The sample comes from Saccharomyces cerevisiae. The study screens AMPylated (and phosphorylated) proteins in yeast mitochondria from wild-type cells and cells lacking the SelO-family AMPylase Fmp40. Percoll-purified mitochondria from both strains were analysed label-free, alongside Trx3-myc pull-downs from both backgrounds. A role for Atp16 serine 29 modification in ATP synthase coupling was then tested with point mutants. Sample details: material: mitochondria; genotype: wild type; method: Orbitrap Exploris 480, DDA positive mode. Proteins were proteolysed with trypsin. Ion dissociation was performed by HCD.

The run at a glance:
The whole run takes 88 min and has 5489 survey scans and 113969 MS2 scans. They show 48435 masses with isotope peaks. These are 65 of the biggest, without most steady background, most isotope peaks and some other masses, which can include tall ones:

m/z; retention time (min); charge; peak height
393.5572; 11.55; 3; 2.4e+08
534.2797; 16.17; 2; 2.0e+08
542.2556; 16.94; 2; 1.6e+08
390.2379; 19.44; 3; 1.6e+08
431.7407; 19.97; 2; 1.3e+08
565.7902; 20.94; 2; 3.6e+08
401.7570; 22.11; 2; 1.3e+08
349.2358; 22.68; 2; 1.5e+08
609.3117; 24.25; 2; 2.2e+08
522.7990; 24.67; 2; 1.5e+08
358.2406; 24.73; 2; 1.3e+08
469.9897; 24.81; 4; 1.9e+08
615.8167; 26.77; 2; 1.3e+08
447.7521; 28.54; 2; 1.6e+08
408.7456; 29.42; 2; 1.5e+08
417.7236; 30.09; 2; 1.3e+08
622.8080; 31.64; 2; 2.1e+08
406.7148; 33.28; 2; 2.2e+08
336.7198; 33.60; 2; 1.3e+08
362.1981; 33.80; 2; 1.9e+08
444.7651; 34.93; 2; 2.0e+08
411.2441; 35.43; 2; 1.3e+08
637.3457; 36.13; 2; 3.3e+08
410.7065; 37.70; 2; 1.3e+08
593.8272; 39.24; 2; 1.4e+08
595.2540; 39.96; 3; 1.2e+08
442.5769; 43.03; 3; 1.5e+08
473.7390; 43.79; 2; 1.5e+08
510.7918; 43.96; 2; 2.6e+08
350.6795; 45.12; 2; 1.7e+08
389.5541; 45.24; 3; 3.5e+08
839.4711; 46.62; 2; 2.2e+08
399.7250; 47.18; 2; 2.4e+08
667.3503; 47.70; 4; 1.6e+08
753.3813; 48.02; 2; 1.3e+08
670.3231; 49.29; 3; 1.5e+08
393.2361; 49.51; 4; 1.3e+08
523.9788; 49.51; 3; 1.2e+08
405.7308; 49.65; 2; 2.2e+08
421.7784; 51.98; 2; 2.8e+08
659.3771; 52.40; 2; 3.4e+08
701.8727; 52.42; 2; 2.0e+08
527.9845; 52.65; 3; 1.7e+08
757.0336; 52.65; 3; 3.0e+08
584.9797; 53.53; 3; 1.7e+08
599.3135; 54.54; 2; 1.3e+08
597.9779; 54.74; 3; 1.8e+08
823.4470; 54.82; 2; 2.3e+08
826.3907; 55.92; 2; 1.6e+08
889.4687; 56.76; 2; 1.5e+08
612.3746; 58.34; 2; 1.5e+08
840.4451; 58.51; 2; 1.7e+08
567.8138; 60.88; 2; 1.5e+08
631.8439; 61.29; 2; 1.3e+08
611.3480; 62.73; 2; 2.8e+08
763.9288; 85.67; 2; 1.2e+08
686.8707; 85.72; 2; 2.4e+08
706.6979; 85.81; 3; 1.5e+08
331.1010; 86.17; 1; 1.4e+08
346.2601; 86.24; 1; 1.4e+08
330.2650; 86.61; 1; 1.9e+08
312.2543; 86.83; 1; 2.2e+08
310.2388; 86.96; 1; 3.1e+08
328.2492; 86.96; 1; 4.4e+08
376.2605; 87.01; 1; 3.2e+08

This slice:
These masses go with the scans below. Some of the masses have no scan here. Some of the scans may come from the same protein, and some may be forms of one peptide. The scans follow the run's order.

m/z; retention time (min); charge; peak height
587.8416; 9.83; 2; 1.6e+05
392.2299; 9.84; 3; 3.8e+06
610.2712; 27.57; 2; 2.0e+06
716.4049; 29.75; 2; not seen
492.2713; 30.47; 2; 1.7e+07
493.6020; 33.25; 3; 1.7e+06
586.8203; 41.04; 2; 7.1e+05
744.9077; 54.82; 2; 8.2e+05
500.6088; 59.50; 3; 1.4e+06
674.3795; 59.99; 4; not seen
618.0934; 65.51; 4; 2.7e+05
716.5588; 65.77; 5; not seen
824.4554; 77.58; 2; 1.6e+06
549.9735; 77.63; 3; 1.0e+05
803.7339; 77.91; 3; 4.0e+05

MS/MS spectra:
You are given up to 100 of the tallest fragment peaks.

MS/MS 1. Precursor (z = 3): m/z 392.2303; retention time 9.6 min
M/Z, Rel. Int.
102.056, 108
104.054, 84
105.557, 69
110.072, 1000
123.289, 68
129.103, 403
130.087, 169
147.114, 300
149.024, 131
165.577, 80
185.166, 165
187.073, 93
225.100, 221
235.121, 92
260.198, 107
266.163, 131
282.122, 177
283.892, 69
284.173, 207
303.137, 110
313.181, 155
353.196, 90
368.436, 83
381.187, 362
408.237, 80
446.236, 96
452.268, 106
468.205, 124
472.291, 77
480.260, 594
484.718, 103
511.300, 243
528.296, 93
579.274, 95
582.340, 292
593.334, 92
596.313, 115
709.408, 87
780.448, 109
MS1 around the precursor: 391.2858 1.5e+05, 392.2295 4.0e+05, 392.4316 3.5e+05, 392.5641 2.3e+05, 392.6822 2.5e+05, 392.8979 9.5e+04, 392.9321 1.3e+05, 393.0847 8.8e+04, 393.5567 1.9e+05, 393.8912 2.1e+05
Proposed peptides:
#1 SHGVVIAGGIHK - 99%
Ion assignments:
y1: 147.114
y2: 284.173
y5: 511.300
y6: 582.340
b2: 225.100
b3: 282.122
b4: 381.187
b5: 480.260
y1-18: 129.103
y1-17: 130.087
y2-18: 266.163
a4: 353.196
a5: 452.268
immonium H: 110.072

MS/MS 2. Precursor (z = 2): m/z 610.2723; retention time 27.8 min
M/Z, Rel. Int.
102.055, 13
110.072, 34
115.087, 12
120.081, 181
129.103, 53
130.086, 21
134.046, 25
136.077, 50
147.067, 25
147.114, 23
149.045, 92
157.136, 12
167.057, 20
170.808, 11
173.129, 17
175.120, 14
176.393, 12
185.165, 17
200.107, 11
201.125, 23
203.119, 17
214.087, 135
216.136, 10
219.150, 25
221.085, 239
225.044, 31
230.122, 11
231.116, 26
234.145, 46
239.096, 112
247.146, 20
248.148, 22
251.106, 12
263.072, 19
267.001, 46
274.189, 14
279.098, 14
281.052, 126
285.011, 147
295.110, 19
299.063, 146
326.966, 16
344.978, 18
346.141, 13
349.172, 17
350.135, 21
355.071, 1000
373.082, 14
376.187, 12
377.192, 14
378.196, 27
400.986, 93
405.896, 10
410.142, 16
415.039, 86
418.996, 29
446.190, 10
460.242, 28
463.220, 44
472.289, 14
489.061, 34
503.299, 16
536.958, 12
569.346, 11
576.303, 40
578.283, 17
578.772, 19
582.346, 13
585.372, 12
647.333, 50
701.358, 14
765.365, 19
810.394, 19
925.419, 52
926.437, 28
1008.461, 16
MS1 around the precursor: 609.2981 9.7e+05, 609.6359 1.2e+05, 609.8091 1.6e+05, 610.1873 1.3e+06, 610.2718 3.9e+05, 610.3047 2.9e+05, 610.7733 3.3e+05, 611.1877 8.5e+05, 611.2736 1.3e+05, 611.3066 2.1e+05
Proposed peptides:
#1 FM(ox)DYALNDSK - 99%
Ion assignments:
y1: 147.114
y2: 234.145
y3: 349.172
y4: 463.220
y5: 576.303
y6: 647.333
y7: 810.394
y8: 925.419
b2: 295.110
b3: 410.142
y1-18: 129.103
y1-17: 130.086
y2-18: 216.136
y4-17: 446.190
y9-64: 1008.461
b3-64: 346.141
immonium F: 120.081
immonium Y: 136.077

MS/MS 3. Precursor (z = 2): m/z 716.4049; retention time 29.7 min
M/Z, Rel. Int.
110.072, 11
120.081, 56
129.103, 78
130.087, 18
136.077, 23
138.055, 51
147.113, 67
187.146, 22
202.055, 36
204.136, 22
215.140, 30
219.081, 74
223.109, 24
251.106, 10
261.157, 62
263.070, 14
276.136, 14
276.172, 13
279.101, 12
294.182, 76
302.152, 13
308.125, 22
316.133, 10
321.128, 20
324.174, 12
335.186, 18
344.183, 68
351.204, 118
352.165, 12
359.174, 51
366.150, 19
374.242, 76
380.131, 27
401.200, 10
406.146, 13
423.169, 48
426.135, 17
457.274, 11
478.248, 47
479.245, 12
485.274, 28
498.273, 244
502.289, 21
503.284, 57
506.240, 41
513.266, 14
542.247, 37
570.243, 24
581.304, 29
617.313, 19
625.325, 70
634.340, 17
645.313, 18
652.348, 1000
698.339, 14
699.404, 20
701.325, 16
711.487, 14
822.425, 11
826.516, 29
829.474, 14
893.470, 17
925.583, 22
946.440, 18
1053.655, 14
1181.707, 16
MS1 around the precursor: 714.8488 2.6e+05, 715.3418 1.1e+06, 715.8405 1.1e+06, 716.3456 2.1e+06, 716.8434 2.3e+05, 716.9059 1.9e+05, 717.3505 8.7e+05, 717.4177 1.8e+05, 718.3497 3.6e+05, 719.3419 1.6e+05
Proposed peptides:
#1 SYGAQVDVVRPLK - 90%
Ion assignments:
y1: 147.113
y6: 711.487
y7: 826.516
y8: 925.583
y9: 1053.655
y11: 1181.707
b2: 251.106
b3: 308.125
y1-18: 129.103
y1-17: 130.087
b12-18(2+): 634.340
a2: 223.109
immonium Y: 136.077

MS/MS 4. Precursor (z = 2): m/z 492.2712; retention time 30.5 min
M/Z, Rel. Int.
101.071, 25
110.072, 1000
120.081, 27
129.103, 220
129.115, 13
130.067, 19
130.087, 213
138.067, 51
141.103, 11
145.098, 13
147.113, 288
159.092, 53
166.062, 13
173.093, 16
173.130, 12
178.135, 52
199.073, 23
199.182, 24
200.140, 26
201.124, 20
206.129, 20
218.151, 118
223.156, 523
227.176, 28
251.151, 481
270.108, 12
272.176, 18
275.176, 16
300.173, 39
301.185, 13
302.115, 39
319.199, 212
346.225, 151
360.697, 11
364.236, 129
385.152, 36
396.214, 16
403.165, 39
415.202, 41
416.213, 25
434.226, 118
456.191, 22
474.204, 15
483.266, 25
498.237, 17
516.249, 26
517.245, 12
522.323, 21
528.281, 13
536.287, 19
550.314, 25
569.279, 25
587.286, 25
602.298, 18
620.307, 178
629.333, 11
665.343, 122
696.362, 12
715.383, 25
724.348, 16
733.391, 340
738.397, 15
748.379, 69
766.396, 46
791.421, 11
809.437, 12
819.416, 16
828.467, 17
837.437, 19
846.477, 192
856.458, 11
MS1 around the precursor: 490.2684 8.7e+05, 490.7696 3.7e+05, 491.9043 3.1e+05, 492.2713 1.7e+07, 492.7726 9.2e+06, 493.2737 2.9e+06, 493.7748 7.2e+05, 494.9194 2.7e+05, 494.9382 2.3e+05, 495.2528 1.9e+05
Proposed peptides:
#1 HLIWDTAK - 99%
Ion assignments:
y1: 147.113
y2: 218.151
y3: 319.199
y4: 434.226
y5: 620.307
y6: 733.391
y7: 846.477
b2: 251.151
b3: 364.236
b4: 550.314
b5: 665.343
b6: 766.396
b7: 837.437
y1-18: 129.103
y1-17: 130.087
y2-18: 200.140
y2-17: 201.124
y3-18: 301.185
y4-18: 416.213
y5-18: 602.298
y6-18: 715.383
y7-18: 828.467
b3-18: 346.225
b6-18: 748.379
b7-18: 819.416
a2: 223.156
a4: 522.323
a6: 738.397
a7: 809.437
p-18(2+): 483.266
TA-28 internal: 145.098
TA internal: 173.093
LI-28 internal: 199.182
LI internal: 227.176
IW-28 internal: 272.176
IW internal: 300.173
WD internal: 302.115
WDT-18 internal: 385.152
WDT internal: 403.165
IWD internal: 415.202
WDTA internal: 474.204
IWDT internal: 516.249
LIWD internal: 528.281
immonium H: 110.072
immonium W: 159.092

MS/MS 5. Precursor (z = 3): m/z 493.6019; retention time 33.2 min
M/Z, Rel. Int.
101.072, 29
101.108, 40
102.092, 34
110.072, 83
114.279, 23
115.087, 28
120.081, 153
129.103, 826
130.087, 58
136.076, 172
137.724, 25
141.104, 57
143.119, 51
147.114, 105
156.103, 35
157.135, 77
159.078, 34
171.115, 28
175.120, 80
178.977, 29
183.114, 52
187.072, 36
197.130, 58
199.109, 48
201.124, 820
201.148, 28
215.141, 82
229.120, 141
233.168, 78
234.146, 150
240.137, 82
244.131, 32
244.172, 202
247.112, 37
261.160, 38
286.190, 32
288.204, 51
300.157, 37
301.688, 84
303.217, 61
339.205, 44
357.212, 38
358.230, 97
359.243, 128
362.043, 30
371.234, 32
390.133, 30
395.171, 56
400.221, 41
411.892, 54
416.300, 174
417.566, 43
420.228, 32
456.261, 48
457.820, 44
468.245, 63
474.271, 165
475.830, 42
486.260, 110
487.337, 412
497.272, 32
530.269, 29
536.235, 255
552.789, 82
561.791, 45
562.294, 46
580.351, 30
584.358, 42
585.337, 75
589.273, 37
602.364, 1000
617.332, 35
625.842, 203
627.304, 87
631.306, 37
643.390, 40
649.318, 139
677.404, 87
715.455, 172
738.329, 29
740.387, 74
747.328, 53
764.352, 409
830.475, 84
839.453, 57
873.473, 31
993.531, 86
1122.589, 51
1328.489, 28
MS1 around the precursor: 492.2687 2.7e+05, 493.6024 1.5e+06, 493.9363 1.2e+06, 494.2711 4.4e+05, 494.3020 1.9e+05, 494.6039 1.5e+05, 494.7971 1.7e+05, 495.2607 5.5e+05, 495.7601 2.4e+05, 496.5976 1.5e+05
Proposed peptides:
#1 DIKEYDIDALRK - 99%
Ion assignments:
y1: 147.114
y2: 303.217
y3: 416.300
y4: 487.337
y4(2+): 244.172
y5: 602.364
y5(2+): 301.688
y6: 715.455
y6(2+): 358.230
y7: 830.475
y8: 993.531
y8(2+): 497.272
y9: 1122.589
y9(2+): 561.791
y10(2+): 625.842
y10(3+): 417.566
b2: 229.120
b3: 357.212
b4: 486.260
b5: 649.318
b6: 764.352
y1-18: 129.103
y1-17: 130.087
y2-17: 286.190
y5-18: 584.358
y5-17: 585.337
y9-18(2+): 552.789
y10-17(2+): 617.332
b3-18: 339.205
b4-18: 468.245
b5-18: 631.306
b6-17: 747.328
a2: 201.124
DA-28 internal: 159.078
DA internal: 187.072
IDA internal: 300.157
DALR internal: 456.261
KEYD internal: 536.235
immonium K: 101.108
immonium Y: 136.076
y9(2+) iso1: 562.294

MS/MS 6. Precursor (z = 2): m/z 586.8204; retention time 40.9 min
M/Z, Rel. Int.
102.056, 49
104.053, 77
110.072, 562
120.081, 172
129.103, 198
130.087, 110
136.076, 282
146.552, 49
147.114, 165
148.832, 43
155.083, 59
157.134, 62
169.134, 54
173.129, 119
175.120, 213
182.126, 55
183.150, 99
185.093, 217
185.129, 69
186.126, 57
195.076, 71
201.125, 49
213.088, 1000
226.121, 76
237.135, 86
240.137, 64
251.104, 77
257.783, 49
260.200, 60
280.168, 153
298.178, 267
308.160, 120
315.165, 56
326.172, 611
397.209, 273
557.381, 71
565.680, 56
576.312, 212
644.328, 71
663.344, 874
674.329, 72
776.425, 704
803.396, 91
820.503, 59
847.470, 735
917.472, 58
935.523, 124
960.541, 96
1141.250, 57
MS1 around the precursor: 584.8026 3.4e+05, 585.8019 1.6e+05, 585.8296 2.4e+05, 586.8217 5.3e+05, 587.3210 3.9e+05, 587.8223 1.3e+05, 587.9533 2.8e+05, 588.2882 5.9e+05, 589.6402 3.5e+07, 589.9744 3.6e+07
Proposed peptides:
#1 IPDAIM(ox)EVLR - 70%
Ion assignments:
y1: 175.120
y5: 663.344
y6: 776.425
y7: 847.470
b3: 326.172
b4: 397.209
b3-18: 308.160
a2: 183.150
a3: 298.178
AI-28 internal: 157.134
PD-28 internal: 185.093
AI internal: 185.129
PD internal: 213.088
immonium E: 102.056
immonium M: 104.053

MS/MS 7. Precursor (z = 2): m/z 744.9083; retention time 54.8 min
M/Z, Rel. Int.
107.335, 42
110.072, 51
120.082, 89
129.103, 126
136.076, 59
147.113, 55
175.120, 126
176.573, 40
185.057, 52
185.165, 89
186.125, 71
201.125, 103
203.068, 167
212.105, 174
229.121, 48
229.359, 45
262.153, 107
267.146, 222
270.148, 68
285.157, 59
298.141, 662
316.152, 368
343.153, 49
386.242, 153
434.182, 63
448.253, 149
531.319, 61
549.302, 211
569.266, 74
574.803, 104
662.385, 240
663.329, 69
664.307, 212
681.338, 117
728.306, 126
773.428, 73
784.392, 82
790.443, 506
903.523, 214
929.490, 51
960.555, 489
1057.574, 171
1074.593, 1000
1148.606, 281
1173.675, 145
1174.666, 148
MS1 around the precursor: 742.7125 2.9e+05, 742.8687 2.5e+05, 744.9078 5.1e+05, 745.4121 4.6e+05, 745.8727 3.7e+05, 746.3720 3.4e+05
Proposed peptides:
#1 DSLVNGLQLTSVSR - 99%
Ion assignments:
y1: 175.120
y2: 262.153
y4: 448.253
y5: 549.302
y6: 662.385
y7: 790.443
y8: 903.523
y9: 960.555
y10: 1074.593
y11: 1173.675
b2: 203.068
b3: 316.152
y7-17: 773.428
y10-17: 1057.574
b2-18: 185.057
b3-18: 298.141
b6-17: 569.266
SL internal: 201.125
NGL internal: 285.157

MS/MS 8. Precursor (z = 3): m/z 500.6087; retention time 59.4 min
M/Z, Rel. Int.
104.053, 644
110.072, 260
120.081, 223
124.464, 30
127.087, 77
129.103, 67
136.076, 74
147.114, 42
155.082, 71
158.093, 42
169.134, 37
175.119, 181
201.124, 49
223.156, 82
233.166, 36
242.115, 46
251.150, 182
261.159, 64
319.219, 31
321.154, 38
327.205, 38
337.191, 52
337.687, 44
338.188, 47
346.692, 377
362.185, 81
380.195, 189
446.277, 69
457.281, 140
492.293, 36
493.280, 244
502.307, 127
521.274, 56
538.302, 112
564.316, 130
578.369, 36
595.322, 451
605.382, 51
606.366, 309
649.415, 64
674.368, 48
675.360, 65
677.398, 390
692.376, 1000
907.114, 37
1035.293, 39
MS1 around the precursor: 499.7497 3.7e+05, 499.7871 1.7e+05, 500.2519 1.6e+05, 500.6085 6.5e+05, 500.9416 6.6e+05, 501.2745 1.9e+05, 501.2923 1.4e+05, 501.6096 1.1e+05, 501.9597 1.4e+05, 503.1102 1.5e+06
Proposed peptides:
#1 HLELLAMPGSLYR - 99%
Ion assignments:
y1: 175.119
y2: 338.188
y4: 538.302
y5: 595.322
y6: 692.376
y6(2+): 346.692
b2: 251.150
b3: 380.195
b4: 493.280
b5: 606.366
b6: 677.398
y1-17: 158.093
y2-17: 321.154
y4-17: 521.274
y6-18: 674.368
y6-18(2+): 337.687
b3-18: 362.185
a2: 223.156
a5: 578.369
PG-28 internal: 127.087
PG internal: 155.082
SL internal: 201.124
PGS internal: 242.115
immonium M: 104.053
immonium H: 110.072
immonium Y: 136.076

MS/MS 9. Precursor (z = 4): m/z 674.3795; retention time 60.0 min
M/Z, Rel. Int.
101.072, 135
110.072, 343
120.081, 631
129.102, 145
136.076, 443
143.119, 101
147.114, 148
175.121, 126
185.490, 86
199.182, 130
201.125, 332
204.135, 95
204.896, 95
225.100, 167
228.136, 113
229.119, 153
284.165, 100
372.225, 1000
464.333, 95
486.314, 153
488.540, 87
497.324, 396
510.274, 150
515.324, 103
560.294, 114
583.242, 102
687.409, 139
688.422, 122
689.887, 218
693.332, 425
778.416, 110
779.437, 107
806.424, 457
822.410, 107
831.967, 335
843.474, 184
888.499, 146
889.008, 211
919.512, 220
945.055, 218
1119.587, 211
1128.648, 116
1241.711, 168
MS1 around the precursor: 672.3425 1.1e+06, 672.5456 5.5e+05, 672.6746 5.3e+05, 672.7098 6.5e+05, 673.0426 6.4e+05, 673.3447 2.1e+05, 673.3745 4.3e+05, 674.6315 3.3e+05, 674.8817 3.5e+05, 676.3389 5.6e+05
Proposed peptides:
#1 SHLGGSPGILINAVHLQNEFIPRPK - 90%
Ion assignments:
y1: 147.114
y4: 497.324
y10: 1241.711
y11(2+): 689.887
y14(2+): 831.967
y15(2+): 888.499
y16(2+): 945.055
b2: 225.100
b8: 693.332
b9: 806.424
b10: 919.512
y1-18: 129.102
IN internal: 228.136
immonium Q: 101.072
immonium H: 110.072
immonium F: 120.081
y15(2+) iso1: 889.008

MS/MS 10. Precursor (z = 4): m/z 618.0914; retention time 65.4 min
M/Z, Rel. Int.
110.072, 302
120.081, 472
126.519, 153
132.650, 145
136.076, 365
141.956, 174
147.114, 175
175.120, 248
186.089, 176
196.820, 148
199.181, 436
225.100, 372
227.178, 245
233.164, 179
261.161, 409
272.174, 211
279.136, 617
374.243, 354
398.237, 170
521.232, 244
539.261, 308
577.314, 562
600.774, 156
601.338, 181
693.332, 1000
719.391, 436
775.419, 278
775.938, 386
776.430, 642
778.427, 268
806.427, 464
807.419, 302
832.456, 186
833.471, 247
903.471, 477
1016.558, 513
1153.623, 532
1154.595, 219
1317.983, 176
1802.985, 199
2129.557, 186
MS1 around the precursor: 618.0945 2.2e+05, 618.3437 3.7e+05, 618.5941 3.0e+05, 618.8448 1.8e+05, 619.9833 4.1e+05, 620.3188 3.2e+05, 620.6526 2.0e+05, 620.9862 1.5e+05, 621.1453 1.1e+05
Against scan 9, this peptide measures about 225.15 Da lighter. The peaks in common include scan 9's b2, b8 and b9. Shifted by that mass, divided by the ion's charge: scan 9's y4 to 272.174 (y2 here), y10 to 1016.558 (y8 here), y11(2+) to 577.314 (y9(2+) here), y14(2+) to 719.391 (y12(2+) here), y15(2+) to 775.938 (y13(2+) here).
Proposed peptides:
#1 SHLGGSPGILINAVHLQNEFIPR - 99%
Ion assignments:
y1: 175.120
y2: 272.174
y6: 775.419
y7: 903.471
y8: 1016.558
y9: 1153.623
y9(2+): 577.314
y12(2+): 719.391
y13(2+): 775.938
b2: 225.100
b6: 539.261
b8: 693.332
b9: 806.427
a9: 778.427
NA internal: 186.089
IL-28 internal: 199.181
IL internal: 227.178
FI internal: 261.161
immonium H: 110.072
immonium F: 120.081

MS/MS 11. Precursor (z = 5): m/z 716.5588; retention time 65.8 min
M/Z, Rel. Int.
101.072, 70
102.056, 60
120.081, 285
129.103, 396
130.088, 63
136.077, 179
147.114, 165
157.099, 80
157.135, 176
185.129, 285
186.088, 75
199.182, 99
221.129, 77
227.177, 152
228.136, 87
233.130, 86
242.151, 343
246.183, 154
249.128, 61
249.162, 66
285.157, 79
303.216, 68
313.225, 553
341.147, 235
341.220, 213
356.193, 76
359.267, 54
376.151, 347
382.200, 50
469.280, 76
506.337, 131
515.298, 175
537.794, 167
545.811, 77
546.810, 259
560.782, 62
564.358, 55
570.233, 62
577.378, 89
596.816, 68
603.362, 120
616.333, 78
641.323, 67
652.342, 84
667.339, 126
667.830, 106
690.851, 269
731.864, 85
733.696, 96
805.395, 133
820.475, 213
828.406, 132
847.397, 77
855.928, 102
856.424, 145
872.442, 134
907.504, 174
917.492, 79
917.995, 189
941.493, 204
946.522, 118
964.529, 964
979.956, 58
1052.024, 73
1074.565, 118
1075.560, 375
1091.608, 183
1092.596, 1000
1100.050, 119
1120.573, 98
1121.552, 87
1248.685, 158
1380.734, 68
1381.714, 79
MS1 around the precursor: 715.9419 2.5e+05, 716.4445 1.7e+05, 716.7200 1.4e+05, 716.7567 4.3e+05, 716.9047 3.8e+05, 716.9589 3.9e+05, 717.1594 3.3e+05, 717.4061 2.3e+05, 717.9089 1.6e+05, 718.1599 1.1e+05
Proposed peptides:
#1 NAERPLM(ox)LPENVPYDITFENVTFGYHPDRK - 99%
Ion assignments:
y1: 147.114
y2: 303.216
y4: 515.298
y7: 872.442
y9: 1120.573
y9(2+): 560.782
y11(2+): 667.339
y12(2+): 731.864
y13(2+): 805.395
y14(2+): 855.928
y18(2+): 1100.050
y18(3+): 733.696
b2: 186.088
b7: 828.406
b8: 941.493
b11(2+): 641.323
b12(2+): 690.851
y1-18: 129.103
y1-17: 130.088
y14-17(2+): 847.397
PEN internal: 341.147
PYD internal: 376.151
immonium E: 102.056
immonium F: 120.081
immonium Y: 136.077
y14(2+) iso1: 856.424

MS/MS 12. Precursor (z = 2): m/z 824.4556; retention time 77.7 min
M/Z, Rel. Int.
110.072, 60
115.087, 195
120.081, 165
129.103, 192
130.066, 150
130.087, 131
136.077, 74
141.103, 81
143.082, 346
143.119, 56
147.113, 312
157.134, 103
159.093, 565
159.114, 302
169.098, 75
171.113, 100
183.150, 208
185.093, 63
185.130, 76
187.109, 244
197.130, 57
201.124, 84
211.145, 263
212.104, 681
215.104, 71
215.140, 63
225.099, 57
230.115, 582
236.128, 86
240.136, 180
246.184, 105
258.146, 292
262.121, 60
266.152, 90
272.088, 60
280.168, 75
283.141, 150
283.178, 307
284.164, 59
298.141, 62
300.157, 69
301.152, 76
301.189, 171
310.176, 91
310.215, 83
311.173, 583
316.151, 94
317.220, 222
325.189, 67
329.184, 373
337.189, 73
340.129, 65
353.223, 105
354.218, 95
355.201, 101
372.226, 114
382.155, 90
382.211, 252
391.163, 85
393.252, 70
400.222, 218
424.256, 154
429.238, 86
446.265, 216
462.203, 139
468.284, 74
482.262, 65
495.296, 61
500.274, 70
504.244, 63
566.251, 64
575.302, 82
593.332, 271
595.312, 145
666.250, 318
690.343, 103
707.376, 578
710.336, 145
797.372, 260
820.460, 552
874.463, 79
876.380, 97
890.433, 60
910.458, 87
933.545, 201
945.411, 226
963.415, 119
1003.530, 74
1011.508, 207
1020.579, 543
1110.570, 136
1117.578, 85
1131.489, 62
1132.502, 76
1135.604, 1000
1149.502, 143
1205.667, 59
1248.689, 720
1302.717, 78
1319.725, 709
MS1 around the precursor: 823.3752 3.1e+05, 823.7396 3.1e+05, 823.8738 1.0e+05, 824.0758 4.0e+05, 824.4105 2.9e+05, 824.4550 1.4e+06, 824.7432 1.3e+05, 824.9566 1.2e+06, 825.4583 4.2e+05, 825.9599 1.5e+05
Proposed peptides:
#1 AASVALDSLINFEAVK - 99%
Ion assignments:
y1: 147.113
y2: 246.184
y3: 317.220
y4: 446.265
y5: 593.332
y6: 707.376
y7: 820.460
y8: 933.545
y9: 1020.579
y10: 1135.604
y11: 1248.689
y12: 1319.725
b2: 143.082
b3: 230.115
b4: 329.184
b5: 400.222
y1-18: 129.103
y1-17: 130.087
y4-17: 429.238
y6-17: 690.343
b3-18: 212.104
b4-18: 311.173
b5-18: 382.211
b6-18: 495.296
a2: 115.087
a4: 301.189
a5: 372.226
VA-28 internal: 143.119
AL-28 internal: 157.134
SV-28 internal: 159.114
SV-18 internal: 169.098
VA internal: 171.113
AL internal: 185.130
SV internal: 187.109
SL internal: 201.124
ASV-18 internal: 240.136
ASV internal: 258.146
NF internal: 262.121
LDS-18 internal: 298.141
ALD internal: 300.157
LDS internal: 316.151
NFE internal: 391.163
NFEA internal: 462.203
INFE internal: 504.244
immonium F: 120.081

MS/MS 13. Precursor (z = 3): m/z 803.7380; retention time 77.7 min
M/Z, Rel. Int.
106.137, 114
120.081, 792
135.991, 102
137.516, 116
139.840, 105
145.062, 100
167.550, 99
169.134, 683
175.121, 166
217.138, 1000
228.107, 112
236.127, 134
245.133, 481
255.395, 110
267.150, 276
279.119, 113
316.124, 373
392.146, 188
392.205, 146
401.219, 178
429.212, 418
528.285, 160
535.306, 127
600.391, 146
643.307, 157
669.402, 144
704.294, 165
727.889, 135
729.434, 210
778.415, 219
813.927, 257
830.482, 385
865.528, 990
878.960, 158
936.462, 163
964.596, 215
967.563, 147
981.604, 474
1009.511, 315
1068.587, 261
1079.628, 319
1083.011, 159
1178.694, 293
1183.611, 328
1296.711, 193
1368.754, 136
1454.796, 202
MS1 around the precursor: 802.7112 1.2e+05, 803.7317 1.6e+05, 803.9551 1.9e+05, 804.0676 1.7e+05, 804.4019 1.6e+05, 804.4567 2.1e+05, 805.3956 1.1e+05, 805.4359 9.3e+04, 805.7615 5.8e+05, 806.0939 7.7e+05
Proposed peptides:
#1 IMFFDEATSALDTHTEQALLR - 99%
Ion assignments:
y1: 175.121
y5: 600.391
y6: 729.434
y7: 830.482
y9: 1068.587
y10: 1183.611
y11: 1296.711
y13: 1454.796
y13(2+): 727.889
y14(2+): 778.415
y15(2+): 813.927
y18(2+): 1009.511
b2: 245.133
b3: 392.205
a2: 217.138
MF internal: 279.119
FDE internal: 392.146
immonium F: 120.081

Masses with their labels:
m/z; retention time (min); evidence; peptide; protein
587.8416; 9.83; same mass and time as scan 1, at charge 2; SHGVVIAGGIHK; AGX1
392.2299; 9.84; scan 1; SHGVVIAGGIHK; AGX1
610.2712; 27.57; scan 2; FM(ox)DYALNDSK; AGX1
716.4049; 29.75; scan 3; SYGAQVDVVRPLK; AGX1
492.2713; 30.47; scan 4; HLIWDTAK; SDH3
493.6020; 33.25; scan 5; DIKEYDIDALRK; ATM1
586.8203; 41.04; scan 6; IPDAIM(ox)EVLR (uncertain); SPT20, if the peptide is right
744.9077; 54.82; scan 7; DSLVNGLQLTSVSR; AGX1
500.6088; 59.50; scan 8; HLELLAMPGSLYR; ATM1
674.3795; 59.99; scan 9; SHLGGSPGILINAVHLQNEFIPRPK; AIM32
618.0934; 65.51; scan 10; SHLGGSPGILINAVHLQNEFIPR; AIM32
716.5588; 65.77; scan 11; NAERPLM(ox)LPENVPYDITFENVTFGYHPDRK; ATM1
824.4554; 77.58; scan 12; AASVALDSLINFEAVK; ATM1
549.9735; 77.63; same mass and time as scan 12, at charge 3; AASVALDSLINFEAVK; ATM1
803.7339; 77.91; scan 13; IMFFDEATSALDTHTEQALLR; ATM1

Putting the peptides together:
- Scans 1, 2, 3 and 7: 4 peptides of Alanine--glyoxylate aminotransferase 1 (AGX1, P43567). These scans cover residues 107-119, 218-227, 295-308 and 335-346 of its 385 residues.
- Scans 5, 8, 11, 12 and 13: 5 peptides of Iron-sulfur clusters transporter ATM1, mitochondrial (ATM1, P40416). These scans cover residues 294-309, 421-450, 499-510, 593-613 and 656-668 of its 690 residues.
- Scans 9 and 10: 2 peptides of Altered inheritance of mitochondria protein 32 (AIM32, Q04689). These scans cover residues 108-132 of its 311 residues.